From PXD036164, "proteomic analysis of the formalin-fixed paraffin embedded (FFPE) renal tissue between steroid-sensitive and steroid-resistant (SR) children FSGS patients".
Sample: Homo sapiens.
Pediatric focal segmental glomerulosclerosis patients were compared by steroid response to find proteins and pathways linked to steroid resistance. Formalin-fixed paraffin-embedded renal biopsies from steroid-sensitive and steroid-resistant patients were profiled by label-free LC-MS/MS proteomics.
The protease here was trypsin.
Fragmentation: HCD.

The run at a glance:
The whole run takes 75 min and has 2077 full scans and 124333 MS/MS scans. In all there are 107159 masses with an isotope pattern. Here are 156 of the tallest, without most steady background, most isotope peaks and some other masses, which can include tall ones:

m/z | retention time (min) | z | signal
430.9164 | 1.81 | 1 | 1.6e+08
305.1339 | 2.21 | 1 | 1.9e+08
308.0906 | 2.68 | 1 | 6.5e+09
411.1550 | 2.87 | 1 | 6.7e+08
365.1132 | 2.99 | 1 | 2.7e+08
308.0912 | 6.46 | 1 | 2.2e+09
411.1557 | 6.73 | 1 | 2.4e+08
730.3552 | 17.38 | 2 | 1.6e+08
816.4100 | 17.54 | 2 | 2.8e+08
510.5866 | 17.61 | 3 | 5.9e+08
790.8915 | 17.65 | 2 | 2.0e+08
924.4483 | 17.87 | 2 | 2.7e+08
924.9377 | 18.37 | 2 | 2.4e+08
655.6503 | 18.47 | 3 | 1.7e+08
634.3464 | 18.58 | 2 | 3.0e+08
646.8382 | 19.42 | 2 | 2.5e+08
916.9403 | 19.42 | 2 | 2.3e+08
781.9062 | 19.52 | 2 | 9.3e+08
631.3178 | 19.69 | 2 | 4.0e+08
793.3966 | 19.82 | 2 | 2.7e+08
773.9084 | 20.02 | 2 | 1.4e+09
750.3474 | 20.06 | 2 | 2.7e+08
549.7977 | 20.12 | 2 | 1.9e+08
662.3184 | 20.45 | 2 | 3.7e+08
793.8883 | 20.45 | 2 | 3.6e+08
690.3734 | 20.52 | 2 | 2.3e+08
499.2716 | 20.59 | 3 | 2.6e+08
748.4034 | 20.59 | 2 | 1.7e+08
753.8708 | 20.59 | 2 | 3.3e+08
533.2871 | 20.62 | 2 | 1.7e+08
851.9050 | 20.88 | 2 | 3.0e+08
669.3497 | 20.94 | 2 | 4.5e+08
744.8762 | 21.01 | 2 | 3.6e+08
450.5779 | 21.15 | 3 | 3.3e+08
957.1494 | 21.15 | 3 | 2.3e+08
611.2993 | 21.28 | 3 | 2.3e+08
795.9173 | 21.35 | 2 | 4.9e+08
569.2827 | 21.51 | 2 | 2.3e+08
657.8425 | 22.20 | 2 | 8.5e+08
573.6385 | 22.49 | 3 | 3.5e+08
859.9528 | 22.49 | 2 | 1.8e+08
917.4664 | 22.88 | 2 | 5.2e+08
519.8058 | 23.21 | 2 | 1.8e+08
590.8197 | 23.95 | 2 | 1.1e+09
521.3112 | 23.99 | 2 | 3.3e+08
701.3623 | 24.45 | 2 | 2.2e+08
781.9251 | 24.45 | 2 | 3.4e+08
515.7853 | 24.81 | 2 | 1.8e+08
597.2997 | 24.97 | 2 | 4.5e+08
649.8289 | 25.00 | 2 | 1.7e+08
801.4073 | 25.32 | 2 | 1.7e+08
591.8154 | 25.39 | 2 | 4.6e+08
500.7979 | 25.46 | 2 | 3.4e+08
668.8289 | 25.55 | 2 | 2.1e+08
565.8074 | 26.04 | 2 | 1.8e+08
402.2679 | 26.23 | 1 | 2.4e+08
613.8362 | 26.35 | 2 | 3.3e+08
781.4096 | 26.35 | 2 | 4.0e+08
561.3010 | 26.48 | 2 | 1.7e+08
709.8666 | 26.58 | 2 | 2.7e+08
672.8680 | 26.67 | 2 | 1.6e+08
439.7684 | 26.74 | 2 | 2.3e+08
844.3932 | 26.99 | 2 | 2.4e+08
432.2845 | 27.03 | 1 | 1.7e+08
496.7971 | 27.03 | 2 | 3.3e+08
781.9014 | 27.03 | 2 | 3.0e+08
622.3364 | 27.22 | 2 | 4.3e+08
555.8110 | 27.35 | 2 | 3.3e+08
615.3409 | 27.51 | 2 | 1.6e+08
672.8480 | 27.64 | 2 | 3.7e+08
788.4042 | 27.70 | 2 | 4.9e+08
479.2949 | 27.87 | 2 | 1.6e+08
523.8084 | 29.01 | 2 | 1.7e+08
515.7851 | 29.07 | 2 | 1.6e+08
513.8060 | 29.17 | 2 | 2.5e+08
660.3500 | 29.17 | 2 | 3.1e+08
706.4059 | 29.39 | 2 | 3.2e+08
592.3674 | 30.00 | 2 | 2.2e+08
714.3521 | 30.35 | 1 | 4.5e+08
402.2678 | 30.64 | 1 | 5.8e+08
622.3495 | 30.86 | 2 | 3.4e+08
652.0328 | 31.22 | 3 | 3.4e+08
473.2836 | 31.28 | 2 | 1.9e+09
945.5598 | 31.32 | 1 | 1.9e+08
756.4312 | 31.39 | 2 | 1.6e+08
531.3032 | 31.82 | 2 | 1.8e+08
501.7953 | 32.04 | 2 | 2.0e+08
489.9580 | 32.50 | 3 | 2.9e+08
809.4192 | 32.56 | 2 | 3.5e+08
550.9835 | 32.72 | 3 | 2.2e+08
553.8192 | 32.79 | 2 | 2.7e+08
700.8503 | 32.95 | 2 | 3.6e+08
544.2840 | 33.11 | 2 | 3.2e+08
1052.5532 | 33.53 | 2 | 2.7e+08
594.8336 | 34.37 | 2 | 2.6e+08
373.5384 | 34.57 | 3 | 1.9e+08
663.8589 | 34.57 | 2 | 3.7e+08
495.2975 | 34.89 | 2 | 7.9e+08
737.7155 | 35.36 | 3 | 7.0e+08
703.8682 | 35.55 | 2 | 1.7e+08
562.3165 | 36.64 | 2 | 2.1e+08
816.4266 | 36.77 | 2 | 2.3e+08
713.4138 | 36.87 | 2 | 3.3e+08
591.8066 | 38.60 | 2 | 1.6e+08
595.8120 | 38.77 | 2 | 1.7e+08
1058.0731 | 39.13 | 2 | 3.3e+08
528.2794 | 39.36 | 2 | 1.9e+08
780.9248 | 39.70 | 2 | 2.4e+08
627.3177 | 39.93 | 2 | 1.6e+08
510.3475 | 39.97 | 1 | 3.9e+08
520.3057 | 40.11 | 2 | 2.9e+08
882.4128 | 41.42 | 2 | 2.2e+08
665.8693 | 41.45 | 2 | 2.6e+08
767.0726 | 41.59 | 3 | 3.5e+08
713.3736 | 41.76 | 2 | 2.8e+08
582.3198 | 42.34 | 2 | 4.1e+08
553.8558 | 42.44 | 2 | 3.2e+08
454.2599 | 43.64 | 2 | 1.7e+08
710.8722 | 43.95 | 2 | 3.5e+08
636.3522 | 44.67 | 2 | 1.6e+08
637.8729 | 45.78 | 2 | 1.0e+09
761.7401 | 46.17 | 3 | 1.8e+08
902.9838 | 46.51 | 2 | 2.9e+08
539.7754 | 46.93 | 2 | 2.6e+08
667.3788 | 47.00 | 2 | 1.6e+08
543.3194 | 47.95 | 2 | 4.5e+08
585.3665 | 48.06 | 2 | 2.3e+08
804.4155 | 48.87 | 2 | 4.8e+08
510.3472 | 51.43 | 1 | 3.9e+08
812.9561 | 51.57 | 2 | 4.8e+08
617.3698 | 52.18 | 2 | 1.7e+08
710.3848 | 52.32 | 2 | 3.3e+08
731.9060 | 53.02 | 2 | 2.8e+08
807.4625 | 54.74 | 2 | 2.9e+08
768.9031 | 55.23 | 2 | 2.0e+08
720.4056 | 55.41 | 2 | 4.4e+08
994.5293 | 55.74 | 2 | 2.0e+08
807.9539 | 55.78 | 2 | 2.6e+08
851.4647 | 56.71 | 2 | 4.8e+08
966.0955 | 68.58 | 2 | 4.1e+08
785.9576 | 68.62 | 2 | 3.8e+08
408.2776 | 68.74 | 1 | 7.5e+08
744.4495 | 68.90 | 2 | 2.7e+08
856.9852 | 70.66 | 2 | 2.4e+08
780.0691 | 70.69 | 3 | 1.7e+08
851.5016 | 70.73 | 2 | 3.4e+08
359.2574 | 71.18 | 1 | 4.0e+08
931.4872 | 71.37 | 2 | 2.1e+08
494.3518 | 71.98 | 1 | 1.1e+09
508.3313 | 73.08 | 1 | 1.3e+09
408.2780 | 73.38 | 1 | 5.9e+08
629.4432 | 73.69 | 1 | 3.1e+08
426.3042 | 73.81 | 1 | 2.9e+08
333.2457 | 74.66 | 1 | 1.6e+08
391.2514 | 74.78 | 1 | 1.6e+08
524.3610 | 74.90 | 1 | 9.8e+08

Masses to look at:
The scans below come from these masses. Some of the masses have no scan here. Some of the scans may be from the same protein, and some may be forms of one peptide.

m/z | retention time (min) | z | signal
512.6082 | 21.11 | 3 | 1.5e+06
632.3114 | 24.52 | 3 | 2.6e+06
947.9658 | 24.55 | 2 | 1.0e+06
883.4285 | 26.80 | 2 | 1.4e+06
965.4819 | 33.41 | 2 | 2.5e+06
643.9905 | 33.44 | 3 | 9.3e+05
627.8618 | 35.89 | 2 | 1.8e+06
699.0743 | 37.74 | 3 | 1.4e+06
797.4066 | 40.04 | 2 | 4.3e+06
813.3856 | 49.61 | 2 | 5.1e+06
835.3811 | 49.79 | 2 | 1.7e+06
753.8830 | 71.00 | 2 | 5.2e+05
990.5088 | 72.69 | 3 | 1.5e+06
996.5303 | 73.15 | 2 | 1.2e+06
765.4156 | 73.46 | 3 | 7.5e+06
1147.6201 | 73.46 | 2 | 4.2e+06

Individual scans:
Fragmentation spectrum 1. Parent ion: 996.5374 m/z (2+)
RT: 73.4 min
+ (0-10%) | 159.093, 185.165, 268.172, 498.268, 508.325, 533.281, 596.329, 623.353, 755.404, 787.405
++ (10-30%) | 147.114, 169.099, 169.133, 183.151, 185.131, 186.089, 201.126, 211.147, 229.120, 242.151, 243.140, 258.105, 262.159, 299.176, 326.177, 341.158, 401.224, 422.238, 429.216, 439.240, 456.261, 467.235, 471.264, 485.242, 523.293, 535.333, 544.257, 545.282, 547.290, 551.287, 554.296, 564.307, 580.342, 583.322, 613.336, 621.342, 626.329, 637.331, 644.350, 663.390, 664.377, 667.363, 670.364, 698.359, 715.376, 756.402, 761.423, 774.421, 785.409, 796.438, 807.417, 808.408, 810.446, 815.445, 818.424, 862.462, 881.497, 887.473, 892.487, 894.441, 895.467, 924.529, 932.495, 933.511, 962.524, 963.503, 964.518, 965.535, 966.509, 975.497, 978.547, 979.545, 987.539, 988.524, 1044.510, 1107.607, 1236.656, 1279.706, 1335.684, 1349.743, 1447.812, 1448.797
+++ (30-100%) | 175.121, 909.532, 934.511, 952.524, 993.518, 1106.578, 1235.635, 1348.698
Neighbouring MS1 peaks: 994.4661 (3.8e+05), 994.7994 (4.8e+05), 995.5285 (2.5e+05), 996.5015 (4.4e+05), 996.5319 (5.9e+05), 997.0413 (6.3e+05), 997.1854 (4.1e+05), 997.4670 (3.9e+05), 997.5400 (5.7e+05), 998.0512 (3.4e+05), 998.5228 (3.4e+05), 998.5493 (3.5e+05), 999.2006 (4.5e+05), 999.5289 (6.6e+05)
Proposed sequence: ANIVM(ox)VLEIVSGGELFER
Probability: 0.99
Peak annotations: 175.121 = y1 | 186.089 = b2 | 299.176 = b3 | 545.282 = b5 | 547.290 = y4-17 | 564.307 = y4 | 626.329 = b6-18 | 644.350 = b6 | 715.376 = y13-18^2 | 807.417 = y7 | 894.441 = y8 | 895.467 = y16-17^2 | 975.497 = y9-18 | 987.539 = precursor-18^2 | 993.518 = y9 | 1106.578 = y10 | 1235.635 = y11 | 1348.698 = y12 | 1447.812 = y13

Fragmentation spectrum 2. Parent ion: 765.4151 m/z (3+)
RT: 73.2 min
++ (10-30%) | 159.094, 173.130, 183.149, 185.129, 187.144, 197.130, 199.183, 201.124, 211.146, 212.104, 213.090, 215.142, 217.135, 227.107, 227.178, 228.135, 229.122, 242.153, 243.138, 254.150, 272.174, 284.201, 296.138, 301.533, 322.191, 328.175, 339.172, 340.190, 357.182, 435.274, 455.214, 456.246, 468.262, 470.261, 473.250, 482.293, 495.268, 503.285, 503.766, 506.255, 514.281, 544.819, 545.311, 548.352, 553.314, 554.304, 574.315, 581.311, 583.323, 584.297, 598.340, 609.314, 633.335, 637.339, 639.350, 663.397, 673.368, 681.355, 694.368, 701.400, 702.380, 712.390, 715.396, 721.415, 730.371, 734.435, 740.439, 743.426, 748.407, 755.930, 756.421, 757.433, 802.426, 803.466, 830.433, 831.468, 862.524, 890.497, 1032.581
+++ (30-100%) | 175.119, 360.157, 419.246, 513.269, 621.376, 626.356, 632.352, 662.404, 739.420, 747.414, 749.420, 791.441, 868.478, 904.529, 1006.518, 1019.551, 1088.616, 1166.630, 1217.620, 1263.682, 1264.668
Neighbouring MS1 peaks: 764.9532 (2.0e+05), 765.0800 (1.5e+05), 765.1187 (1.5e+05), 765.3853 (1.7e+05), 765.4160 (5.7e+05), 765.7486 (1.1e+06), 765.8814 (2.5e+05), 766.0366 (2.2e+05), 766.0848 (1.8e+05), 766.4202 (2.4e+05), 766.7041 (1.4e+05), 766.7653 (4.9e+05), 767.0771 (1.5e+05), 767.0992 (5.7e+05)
Proposed sequence: (cam)-VPTTGIIEYPFDLENIIFR
Probability: 0.65
Peak annotations: 175.119 = y1 | 254.150 = b2 | 284.201 = int. GII | 322.191 = y2 | 360.157 = int. PFD | 435.274 = y3 | 456.246 = b4 | 470.261 = int. LENI | 513.269 = b5 | 548.352 = y4 | 626.356 = b6 | 632.352 = y10^2 | 662.404 = y5 | 721.415 = b7-18 | 739.420 = b7 | 791.441 = y6 | 868.478 = b8 | 904.529 = y7 | 1019.551 = y8 | 1166.630 = y9 | 1263.682 = y10

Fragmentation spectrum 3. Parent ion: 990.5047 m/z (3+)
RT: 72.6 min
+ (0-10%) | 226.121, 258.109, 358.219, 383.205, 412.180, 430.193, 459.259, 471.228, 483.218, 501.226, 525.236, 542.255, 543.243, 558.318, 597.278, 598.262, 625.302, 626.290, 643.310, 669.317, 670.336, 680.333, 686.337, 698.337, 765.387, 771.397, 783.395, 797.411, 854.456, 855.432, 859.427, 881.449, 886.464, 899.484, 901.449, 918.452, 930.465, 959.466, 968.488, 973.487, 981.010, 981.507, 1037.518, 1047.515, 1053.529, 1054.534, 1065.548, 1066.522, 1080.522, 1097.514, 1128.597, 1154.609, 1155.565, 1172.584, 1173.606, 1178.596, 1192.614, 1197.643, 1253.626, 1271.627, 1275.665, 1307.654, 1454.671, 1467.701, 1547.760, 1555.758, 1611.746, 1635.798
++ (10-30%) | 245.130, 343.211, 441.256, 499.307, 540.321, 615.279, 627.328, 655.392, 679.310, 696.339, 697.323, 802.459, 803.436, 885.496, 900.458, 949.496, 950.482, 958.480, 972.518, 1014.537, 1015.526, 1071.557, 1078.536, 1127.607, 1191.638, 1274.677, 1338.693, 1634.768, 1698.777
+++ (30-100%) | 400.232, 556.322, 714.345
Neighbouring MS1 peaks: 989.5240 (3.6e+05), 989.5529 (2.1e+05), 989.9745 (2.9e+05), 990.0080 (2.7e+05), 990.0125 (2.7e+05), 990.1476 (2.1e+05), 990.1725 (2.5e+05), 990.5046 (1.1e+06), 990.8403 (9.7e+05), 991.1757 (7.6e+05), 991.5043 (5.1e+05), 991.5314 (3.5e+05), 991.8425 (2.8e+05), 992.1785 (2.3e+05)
Proposed sequence: ATAGEANVPFITVSGSEFLEM(ox)FVGVGPAR
Probability: 0.99
Peak annotations: 226.121 = b3-18 | 245.130 = int. PF | 258.109 = int. AGE | 343.211 = y3 | 383.205 = y4-17 | 400.232 = y4 | 412.180 = b5-18 | 430.193 = b5 | 459.259 = int. PFIT | 483.218 = b6-18 | 499.307 = y5 | 501.226 = b6 | 556.322 = y6 | 615.279 = b7 | 655.392 = y7 | 696.339 = b8-18 | 697.323 = b8-17 | 714.345 = b8 | 802.459 = y8 | 885.496 = y9-64 | 949.496 = y9 | 958.480 = b10 | 1014.537 = y10-64 | 1053.529 = b11-18 | 1054.534 = b11-17 | 1071.557 = b11 | 1078.536 = y10 | 1155.565 = b12-17 | 1172.584 = b12 | 1173.606 = y11-18 | 1191.638 = y11 | 1338.693 = y12

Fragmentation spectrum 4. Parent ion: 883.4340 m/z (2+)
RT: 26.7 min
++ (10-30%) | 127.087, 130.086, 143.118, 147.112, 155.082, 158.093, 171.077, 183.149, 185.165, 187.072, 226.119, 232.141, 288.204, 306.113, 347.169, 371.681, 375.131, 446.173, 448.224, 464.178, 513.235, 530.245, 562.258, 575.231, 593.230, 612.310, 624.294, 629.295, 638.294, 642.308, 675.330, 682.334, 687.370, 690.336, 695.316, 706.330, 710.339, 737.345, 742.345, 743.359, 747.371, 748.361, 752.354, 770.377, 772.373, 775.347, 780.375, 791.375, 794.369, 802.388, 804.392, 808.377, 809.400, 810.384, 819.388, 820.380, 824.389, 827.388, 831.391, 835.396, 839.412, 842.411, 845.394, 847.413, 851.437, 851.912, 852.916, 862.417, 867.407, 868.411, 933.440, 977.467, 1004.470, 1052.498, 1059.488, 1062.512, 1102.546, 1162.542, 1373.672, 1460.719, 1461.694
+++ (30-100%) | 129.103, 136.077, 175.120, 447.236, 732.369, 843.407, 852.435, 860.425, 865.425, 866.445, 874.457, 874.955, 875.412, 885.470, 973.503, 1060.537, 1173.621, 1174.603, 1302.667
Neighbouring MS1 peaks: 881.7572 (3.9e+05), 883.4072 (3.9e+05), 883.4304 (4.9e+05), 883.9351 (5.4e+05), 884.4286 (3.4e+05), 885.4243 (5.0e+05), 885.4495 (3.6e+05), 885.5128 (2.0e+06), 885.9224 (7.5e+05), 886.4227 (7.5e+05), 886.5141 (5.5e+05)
Proposed sequence: ASM(ox)SAELSIQGLDSANR
Probability: 0.99
Peak annotations: 158.093 = y1-17 | 175.120 = y1 | 306.113 = b3 | 375.131 = b4-18 | 446.173 = b5-18 | 447.236 = y4 | 464.178 = b5 | 562.258 = y5 | 593.230 = b6 | 642.308 = b7-64 | 675.330 = y6 | 732.369 = y7 | 804.392 = y15^2 | 842.411 = y8-18 | 843.407 = y8-17 | 860.425 = y8 | 973.503 = y9 | 1060.537 = y10 | 1173.621 = y11 | 1302.667 = y12 | 1460.719 = y14

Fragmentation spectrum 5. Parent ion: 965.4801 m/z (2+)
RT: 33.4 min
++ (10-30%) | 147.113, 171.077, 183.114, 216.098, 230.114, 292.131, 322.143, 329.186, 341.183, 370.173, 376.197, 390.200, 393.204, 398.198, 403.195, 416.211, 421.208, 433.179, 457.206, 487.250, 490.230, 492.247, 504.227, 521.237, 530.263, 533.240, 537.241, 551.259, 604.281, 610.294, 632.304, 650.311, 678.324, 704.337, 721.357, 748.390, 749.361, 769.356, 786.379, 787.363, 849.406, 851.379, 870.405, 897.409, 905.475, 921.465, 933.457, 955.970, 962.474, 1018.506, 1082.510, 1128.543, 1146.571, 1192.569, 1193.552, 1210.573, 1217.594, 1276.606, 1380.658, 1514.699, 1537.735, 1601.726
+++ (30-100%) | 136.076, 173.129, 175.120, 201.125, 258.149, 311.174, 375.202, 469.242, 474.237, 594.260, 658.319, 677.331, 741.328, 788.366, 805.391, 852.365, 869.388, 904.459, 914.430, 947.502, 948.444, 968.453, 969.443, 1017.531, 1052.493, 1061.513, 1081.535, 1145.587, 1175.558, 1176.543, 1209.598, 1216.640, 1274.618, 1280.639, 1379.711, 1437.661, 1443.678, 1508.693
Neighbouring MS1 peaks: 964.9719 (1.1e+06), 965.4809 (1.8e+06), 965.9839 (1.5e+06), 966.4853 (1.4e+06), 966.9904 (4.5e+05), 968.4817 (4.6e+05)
Proposed sequence: VTQSAYAQIVQFGM(ox)NEK
Probability: 0.99
Peak annotations: 136.076 = Y immonium | 147.113 = y1 | 173.129 = a2 | 183.114 = b2-18 | 201.125 = b2 | 258.149 = y2-18 | 311.174 = b3-18 | 322.143 = int. SAY | 329.186 = b3 | 390.200 = y3 | 398.198 = b4-18 | 416.211 = b4 | 469.242 = b5-18 | 487.250 = b5 | 530.263 = y5-64 | 537.241 = y4 | 594.260 = y5 | 632.304 = b6-18 | 650.311 = b6 | 677.331 = y6-64 | 704.337 = b7-17 | 721.357 = b7 | 741.328 = y6 | 749.361 = y13-17^2 | 805.391 = y7-64 | 849.406 = b8 | 851.379 = y7-18 | 852.365 = y7-17 | 869.388 = y7 | 904.459 = y8-64 | 968.453 = y8 | 1081.535 = y9 | 1192.569 = y10-17 | 1209.598 = y10 | 1216.640 = y11-64 | 1280.639 = y11 | 1443.678 = y12
Probable second peptide in the scan: SLGYAYVNFQQPADAER, charge 2, m/z 964.97; its peaks: 175.120 = y1 | 375.202 = y3 | 421.208 = b4 | 490.230 = y4 | 492.247 = b5 | 658.319 = y6 | 786.379 = y7 | 1061.513 = y9 | 1274.618 = y11

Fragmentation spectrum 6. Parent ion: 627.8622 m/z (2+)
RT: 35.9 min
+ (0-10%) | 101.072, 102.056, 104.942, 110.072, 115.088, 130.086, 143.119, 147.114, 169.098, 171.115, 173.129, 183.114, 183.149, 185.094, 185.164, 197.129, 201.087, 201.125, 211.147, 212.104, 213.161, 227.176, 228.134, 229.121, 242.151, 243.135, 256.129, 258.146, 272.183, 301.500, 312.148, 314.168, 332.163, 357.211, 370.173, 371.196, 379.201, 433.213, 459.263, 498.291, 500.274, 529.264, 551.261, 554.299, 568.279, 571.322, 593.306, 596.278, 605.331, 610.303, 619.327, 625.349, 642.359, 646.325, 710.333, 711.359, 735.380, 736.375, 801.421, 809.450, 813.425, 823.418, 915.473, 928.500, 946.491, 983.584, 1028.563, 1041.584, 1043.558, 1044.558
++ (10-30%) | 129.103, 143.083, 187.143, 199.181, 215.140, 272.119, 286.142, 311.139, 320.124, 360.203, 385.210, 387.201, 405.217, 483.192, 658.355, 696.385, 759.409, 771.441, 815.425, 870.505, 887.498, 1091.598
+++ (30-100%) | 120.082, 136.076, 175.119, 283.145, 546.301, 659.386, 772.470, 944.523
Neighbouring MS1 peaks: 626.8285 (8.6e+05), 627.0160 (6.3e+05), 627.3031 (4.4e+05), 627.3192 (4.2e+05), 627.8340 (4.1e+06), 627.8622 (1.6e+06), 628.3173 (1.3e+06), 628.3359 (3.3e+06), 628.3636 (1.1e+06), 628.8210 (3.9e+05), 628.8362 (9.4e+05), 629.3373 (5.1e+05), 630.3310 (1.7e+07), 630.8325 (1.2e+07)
Proposed sequence: AAEIVLSALPDR
Probability: 0.99
Peak annotations: 102.056 = E immonium | 115.088 = a2 | 143.083 = b2 | 175.119 = y1 | 272.119 = b3 | 370.173 = y3-17 | 385.210 = b4 | 387.201 = y3 | 500.274 = y4 | 554.299 = y5-17 | 571.322 = y5 | 658.355 = y6 | 771.441 = y7 | 870.505 = y8 | 983.584 = y9
Probable second peptide in the scan: YFGDIISVGQR, charge 2, m/z 627.83; its peaks: 311.139 = b2 | 360.203 = y3 | 483.192 = b4 | 546.301 = y5 | 596.278 = b5 | 659.386 = y6 | 772.470 = y7 | 887.498 = y8 | 944.523 = y9

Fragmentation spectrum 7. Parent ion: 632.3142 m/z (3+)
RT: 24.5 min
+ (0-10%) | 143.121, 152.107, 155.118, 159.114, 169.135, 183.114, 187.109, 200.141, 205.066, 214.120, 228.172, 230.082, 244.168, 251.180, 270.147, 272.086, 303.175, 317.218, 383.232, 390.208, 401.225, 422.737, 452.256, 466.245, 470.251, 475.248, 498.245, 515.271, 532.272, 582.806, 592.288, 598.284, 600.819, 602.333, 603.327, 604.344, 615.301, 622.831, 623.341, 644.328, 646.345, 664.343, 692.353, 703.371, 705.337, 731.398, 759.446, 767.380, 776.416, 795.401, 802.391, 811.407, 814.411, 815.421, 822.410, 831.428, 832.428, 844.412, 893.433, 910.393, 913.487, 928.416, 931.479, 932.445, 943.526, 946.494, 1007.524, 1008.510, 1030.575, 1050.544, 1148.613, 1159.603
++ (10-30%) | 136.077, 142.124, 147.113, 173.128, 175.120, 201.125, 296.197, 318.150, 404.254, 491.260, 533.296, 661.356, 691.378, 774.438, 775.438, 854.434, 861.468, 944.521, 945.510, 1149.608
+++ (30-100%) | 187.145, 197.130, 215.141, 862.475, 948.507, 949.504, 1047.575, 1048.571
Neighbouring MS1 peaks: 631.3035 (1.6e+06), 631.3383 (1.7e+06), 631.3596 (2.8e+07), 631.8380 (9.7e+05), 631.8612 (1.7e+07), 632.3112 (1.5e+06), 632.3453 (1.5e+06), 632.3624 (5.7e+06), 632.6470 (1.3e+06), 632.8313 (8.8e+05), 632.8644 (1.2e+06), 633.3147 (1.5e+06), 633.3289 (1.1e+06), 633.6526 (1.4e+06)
Proposed sequence: NAFHQNDTIYSLTSAGR
Probability: 0.98
Peak annotations: 136.077 = Y immonium | 175.120 = y1 | 303.175 = y3 | 390.208 = y4 | 491.260 = y5 | 598.284 = b5 | 604.344 = y6 | 691.378 = y7 | 854.434 = y8 | 910.393 = b8-18 | 949.504 = y9-18 | 1050.544 = y10-18
Probable second peptide in the scan: LTVSSLQESGLK, charge 2, m/z 631.36; its peaks: 147.113 = y1 | 215.141 = b2 | 317.218 = y3 | 404.254 = y4 | 533.296 = y5 | 661.356 = y6 | 774.438 = y7 | 861.468 = y8 | 948.507 = y9 | 1047.575 = y10

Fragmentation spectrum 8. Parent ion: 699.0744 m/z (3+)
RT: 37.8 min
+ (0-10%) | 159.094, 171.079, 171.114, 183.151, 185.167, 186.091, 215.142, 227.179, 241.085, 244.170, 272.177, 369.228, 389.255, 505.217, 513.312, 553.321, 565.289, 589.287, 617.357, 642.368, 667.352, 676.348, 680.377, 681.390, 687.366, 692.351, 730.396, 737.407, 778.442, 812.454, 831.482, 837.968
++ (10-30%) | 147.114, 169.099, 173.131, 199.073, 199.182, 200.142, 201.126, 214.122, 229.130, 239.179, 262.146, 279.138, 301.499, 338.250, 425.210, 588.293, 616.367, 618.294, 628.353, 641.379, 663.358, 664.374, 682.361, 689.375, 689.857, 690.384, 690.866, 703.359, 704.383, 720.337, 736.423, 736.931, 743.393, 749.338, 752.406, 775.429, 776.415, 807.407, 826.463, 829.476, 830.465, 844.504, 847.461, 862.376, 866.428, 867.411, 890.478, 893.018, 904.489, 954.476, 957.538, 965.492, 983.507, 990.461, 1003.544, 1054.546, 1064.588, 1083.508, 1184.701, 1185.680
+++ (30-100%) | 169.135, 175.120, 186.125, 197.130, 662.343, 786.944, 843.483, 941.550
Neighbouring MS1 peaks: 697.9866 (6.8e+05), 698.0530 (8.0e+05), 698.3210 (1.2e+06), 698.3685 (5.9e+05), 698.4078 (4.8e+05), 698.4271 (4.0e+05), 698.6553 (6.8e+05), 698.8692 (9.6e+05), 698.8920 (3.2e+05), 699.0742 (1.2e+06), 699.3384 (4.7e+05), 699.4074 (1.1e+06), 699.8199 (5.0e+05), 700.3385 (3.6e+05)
Proposed sequence: NVPVITGSK(me)DLQNVNITLR
Probability: 0.85
Peak annotations: 175.120 = y1 | 186.125 = a2 | 214.122 = b2 | 389.255 = y3 | 616.367 = y5 | 664.374 = b7-17 | 681.390 = b7 | 682.361 = b13-17^2 | 690.866 = b13^2 | 736.423 = y13^2 | 736.931 = y13^2 isotope | 786.944 = y14^2 | 812.454 = y7-17 | 829.476 = y7 | 843.483 = y15^2 | 893.018 = y16^2 | 904.489 = b17^2 | 941.550 = y17^2 | 957.538 = y8 | 1185.680 = y10

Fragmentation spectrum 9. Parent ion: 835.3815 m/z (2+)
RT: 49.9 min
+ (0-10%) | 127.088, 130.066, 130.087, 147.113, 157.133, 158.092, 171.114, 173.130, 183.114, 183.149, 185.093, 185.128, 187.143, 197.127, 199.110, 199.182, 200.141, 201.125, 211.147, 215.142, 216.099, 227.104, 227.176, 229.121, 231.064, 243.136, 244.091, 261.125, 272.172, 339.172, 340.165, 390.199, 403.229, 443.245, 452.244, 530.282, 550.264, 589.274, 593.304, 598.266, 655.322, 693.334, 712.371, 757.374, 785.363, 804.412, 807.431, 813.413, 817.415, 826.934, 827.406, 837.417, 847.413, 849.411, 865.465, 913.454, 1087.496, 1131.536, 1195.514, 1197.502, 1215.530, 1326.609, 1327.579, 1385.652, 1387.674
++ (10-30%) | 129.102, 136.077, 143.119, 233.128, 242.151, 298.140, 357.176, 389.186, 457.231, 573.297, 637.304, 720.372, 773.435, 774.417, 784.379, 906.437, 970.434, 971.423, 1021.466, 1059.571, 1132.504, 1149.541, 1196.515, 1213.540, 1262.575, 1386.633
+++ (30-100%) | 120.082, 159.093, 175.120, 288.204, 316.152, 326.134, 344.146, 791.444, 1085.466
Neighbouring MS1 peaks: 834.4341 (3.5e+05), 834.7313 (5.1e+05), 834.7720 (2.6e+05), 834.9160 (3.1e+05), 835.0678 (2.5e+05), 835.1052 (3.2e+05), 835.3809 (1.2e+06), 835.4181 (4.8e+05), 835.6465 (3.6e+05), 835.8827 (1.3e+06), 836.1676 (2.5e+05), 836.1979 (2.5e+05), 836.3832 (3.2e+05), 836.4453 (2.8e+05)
Proposed sequence: (fo)-DSLLQDGEFSM(ox)DLR
Probability: 0.85
Peak annotations: 120.082 = F immonium | 158.092 = y1-17 | 175.120 = y1 | 231.064 = b2 | 288.204 = y2 | 316.152 = a3 | 326.134 = b3-18 | 344.146 = b3 | 357.176 = int. LQD | 403.229 = y3 | 457.231 = b4 | 550.264 = y4 | 598.266 = y10-18^2 | 637.304 = y5 | 720.372 = y6-64 | 784.379 = y6 | 849.411 = y7-64 | 906.437 = y8-64 | 970.434 = y8 | 1021.466 = y9-64 | 1085.466 = y9 | 1195.514 = y10-18 | 1326.609 = y11

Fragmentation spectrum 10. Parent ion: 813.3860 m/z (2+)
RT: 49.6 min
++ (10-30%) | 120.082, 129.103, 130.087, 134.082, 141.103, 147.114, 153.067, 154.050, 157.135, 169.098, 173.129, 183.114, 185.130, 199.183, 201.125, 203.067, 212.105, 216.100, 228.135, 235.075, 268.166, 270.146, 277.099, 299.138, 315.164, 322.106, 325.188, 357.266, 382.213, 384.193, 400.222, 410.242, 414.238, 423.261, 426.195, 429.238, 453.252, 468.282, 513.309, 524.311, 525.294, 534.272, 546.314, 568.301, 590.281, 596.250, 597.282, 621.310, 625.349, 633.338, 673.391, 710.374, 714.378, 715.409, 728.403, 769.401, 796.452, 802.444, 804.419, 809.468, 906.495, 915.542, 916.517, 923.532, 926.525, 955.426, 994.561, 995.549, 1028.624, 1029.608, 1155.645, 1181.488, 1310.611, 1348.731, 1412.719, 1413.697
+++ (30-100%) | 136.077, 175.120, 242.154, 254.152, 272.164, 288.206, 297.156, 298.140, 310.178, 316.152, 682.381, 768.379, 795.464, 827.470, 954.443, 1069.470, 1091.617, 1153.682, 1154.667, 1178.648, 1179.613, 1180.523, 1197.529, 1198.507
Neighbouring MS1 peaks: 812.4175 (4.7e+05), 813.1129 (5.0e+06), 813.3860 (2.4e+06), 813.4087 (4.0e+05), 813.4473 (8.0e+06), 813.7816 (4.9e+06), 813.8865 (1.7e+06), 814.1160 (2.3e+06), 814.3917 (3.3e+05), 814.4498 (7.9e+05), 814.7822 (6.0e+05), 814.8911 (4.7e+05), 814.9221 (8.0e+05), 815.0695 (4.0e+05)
Proposed sequence: DSLLQDGEFSMDLR
Probability: 0.99
Peak annotations: 120.082 = F immonium | 175.120 = y1 | 203.067 = b2 | 288.206 = y2 | 298.140 = b3-18 | 316.152 = b3 | 429.238 = b4 | 534.272 = y4 | 621.310 = y5 | 768.379 = y6 | 954.443 = y8 | 1069.470 = y9 | 1197.529 = y10 | 1310.611 = y11
Probable second peptide in the scan: ISALQSAGVVVSM(ox)SPAQLGTTIYK, charge 3, m/z 813.11; its peaks: 147.114 = y1 | 201.125 = b2 | 272.164 = b3 | 310.178 = y2 | 423.261 = y3 | 513.309 = b5 | 524.311 = y4 | 682.381 = y6 | 728.403 = b8 | 795.464 = y7 | 827.470 = b9 | 923.532 = y8 | 994.561 = y9 | 1091.617 = y10 | 1178.648 = y11 | 1412.719 = y13

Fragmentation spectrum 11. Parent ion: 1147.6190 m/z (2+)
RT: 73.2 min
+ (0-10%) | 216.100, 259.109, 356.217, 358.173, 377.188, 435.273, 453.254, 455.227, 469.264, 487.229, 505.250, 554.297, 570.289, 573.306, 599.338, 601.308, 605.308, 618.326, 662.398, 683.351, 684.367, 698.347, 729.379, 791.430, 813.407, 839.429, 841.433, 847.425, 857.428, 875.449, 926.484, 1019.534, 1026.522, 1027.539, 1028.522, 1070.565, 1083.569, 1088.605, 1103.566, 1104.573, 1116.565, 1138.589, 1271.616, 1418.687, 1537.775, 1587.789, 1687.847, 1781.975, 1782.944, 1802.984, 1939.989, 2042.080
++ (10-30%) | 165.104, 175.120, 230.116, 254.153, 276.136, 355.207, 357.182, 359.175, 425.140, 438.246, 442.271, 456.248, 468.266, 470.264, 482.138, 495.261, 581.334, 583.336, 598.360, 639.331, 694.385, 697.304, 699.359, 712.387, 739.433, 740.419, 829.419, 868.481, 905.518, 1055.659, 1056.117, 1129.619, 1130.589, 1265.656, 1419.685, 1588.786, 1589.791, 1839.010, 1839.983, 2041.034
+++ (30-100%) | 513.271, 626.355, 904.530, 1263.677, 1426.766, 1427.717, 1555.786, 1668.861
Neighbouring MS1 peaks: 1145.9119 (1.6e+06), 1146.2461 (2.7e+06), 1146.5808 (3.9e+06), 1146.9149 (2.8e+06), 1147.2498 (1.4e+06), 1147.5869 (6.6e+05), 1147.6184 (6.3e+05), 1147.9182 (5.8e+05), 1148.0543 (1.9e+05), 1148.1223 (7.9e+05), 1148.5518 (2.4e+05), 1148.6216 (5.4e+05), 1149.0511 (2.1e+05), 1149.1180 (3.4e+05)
Proposed sequence: (cam)-VPTTGIIEYPFDLENIIFR
Probability: 0.75
Peak annotations: 175.120 = y1 | 254.153 = b2 | 356.217 = int. IIE | 435.273 = y3 | 456.248 = b4 | 470.264 = int. LENI | 495.261 = b5-18 | 513.271 = b5 | 598.360 = a6 | 626.355 = b6 | 662.398 = y5 | 739.433 = b7 | 791.430 = y6 | 868.481 = b8 | 904.530 = y7 | 1019.534 = y8 | 1138.589 = precursor-18^2 | 1263.677 = y10 | 1537.775 = y12-18 | 1555.786 = y12 | 1668.861 = y13 | 1781.975 = y14 | 1939.989 = y16 | 2041.034 = y17

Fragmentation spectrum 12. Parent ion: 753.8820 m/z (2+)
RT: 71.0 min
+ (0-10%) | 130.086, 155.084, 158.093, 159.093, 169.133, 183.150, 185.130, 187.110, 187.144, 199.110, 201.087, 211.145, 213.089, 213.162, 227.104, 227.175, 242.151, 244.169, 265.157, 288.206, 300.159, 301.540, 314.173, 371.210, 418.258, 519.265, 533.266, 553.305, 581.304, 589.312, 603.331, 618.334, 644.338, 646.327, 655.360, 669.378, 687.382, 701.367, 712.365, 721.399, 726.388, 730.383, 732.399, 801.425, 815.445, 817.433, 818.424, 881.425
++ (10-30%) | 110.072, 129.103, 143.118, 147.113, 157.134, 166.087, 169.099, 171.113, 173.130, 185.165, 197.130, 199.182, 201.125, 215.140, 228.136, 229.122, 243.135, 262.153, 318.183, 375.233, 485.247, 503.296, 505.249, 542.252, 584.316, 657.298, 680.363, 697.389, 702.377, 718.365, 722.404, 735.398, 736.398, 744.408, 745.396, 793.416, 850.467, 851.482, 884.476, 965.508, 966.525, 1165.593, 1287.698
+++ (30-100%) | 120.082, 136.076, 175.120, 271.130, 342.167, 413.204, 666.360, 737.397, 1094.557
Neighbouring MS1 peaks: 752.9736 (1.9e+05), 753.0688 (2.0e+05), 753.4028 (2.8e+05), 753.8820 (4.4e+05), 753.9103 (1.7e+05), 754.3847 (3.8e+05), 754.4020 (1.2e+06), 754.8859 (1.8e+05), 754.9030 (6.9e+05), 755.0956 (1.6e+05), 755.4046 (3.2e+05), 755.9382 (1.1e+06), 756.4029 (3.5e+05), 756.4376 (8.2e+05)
Proposed sequence: (fo)-LEAAEDIAYQLSR
Probability: 0.90
Peak annotations: 136.076 = Y immonium | 158.093 = y1-17 | 175.120 = y1 | 243.135 = a2 | 262.153 = y2 | 271.130 = b2 | 300.159 = int. DIA | 314.173 = a3 | 342.167 = b3 | 375.233 = y3 | 413.204 = b4 | 503.296 = y4 | 542.252 = b5 | 666.360 = y5 | 737.397 = y6 | 965.508 = y8 | 1094.557 = y9 | 1165.593 = y10

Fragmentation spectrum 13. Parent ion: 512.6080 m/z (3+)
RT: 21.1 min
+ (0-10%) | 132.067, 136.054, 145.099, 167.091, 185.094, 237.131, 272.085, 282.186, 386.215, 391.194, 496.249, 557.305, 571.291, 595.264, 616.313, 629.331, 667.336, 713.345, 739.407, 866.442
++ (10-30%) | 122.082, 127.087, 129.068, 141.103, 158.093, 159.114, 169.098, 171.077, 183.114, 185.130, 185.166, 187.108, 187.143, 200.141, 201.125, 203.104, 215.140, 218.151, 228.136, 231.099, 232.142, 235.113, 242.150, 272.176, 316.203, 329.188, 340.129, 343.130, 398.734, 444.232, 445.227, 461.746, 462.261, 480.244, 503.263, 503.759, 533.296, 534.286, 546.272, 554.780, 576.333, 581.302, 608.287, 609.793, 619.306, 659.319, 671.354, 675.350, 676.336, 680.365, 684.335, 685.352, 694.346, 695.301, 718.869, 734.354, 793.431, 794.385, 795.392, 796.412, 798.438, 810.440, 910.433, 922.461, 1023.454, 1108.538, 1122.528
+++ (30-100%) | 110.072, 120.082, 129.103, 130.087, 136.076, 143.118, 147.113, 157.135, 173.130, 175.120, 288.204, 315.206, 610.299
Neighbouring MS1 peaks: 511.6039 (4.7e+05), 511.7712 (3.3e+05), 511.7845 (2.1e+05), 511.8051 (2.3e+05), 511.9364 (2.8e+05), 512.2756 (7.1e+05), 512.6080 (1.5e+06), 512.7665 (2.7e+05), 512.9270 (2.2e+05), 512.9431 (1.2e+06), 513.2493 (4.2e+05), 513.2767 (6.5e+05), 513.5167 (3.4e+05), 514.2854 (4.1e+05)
Proposed sequence: QVTVELTVEGS(fo)FAK
Probability: 0.80
Peak annotations: 120.082 = F immonium | 129.103 = y1-18 | 130.087 = y1-17 | 147.113 = y1 | 183.114 = y3^2 | 200.141 = a2 | 201.125 = y2-17 | 218.151 = y2 | 228.136 = b2 | 329.188 = b3 | 480.244 = y4 | 546.272 = y10-17^2 | 554.780 = y10^2 | 866.442 = y8 | 1108.538 = y10

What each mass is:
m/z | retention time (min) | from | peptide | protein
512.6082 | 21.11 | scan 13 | QVTVELTVEGS(fo)FAK (uncertain) | MYLK, if the peptide is right
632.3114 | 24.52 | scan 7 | NAFHQNDTIYSLTSAGR | CYP4A11
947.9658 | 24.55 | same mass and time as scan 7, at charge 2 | NAFHQNDTIYSLTSAGR | CYP4A11
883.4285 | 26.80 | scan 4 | ASM(ox)SAELSIQGLDSANR | MYLK
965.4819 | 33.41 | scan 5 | VTQSAYAQIVQFGM(ox)NEK | AFG3L2
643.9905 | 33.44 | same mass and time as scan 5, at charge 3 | VTQSAYAQIVQFGM(ox)NEK | AFG3L2
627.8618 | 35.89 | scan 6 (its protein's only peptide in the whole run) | AAEIVLSALPDR | PRUNE2 (rests on one peptide)
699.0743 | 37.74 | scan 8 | NVPVITGSK(me)DLQNVNITLR | PHB1
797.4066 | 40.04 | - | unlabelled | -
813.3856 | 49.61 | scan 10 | DSLLQDGEFSMDLR | PFN1
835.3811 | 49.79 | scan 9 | (fo)-DSLLQDGEFSM(ox)DLR | PFN1
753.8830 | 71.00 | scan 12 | (fo)-LEAAEDIAYQLSR | PHB1
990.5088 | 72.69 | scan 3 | ATAGEANVPFITVSGSEFLEM(ox)FVGVGPAR | AFG3L2
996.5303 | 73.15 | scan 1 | ANIVM(ox)VLEIVSGGELFER | MYLK
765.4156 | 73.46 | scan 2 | (cam)-VPTTGIIEYPFDLENIIFR (uncertain) | GNA11 (or a close relative), if the peptide is right
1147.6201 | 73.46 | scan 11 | (cam)-VPTTGIIEYPFDLENIIFR (uncertain) | GNA11 (or a close relative), if the peptide is right

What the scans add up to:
- Scans 1 and 4: 2 peptides of Myosin light chain kinase, smooth muscle (MYLK, Q15746). These scans cover residues 242-258 and 1532-1549 of its 1914 residues. Scan 13 may belong here too.
- Scans 3 and 5: 2 peptides of Mitochondrial inner membrane m-AAA protease component AFG3L2 (AFG3L2, Q9Y4W6). These scans cover residues 360-388 and 653-669 of its 797 residues.
- Scans 8 and 12: 2 peptides of Prohibitin 1 (PHB1, P35232). These scans cover residues 75-93 and 241-253 of its 272 residues.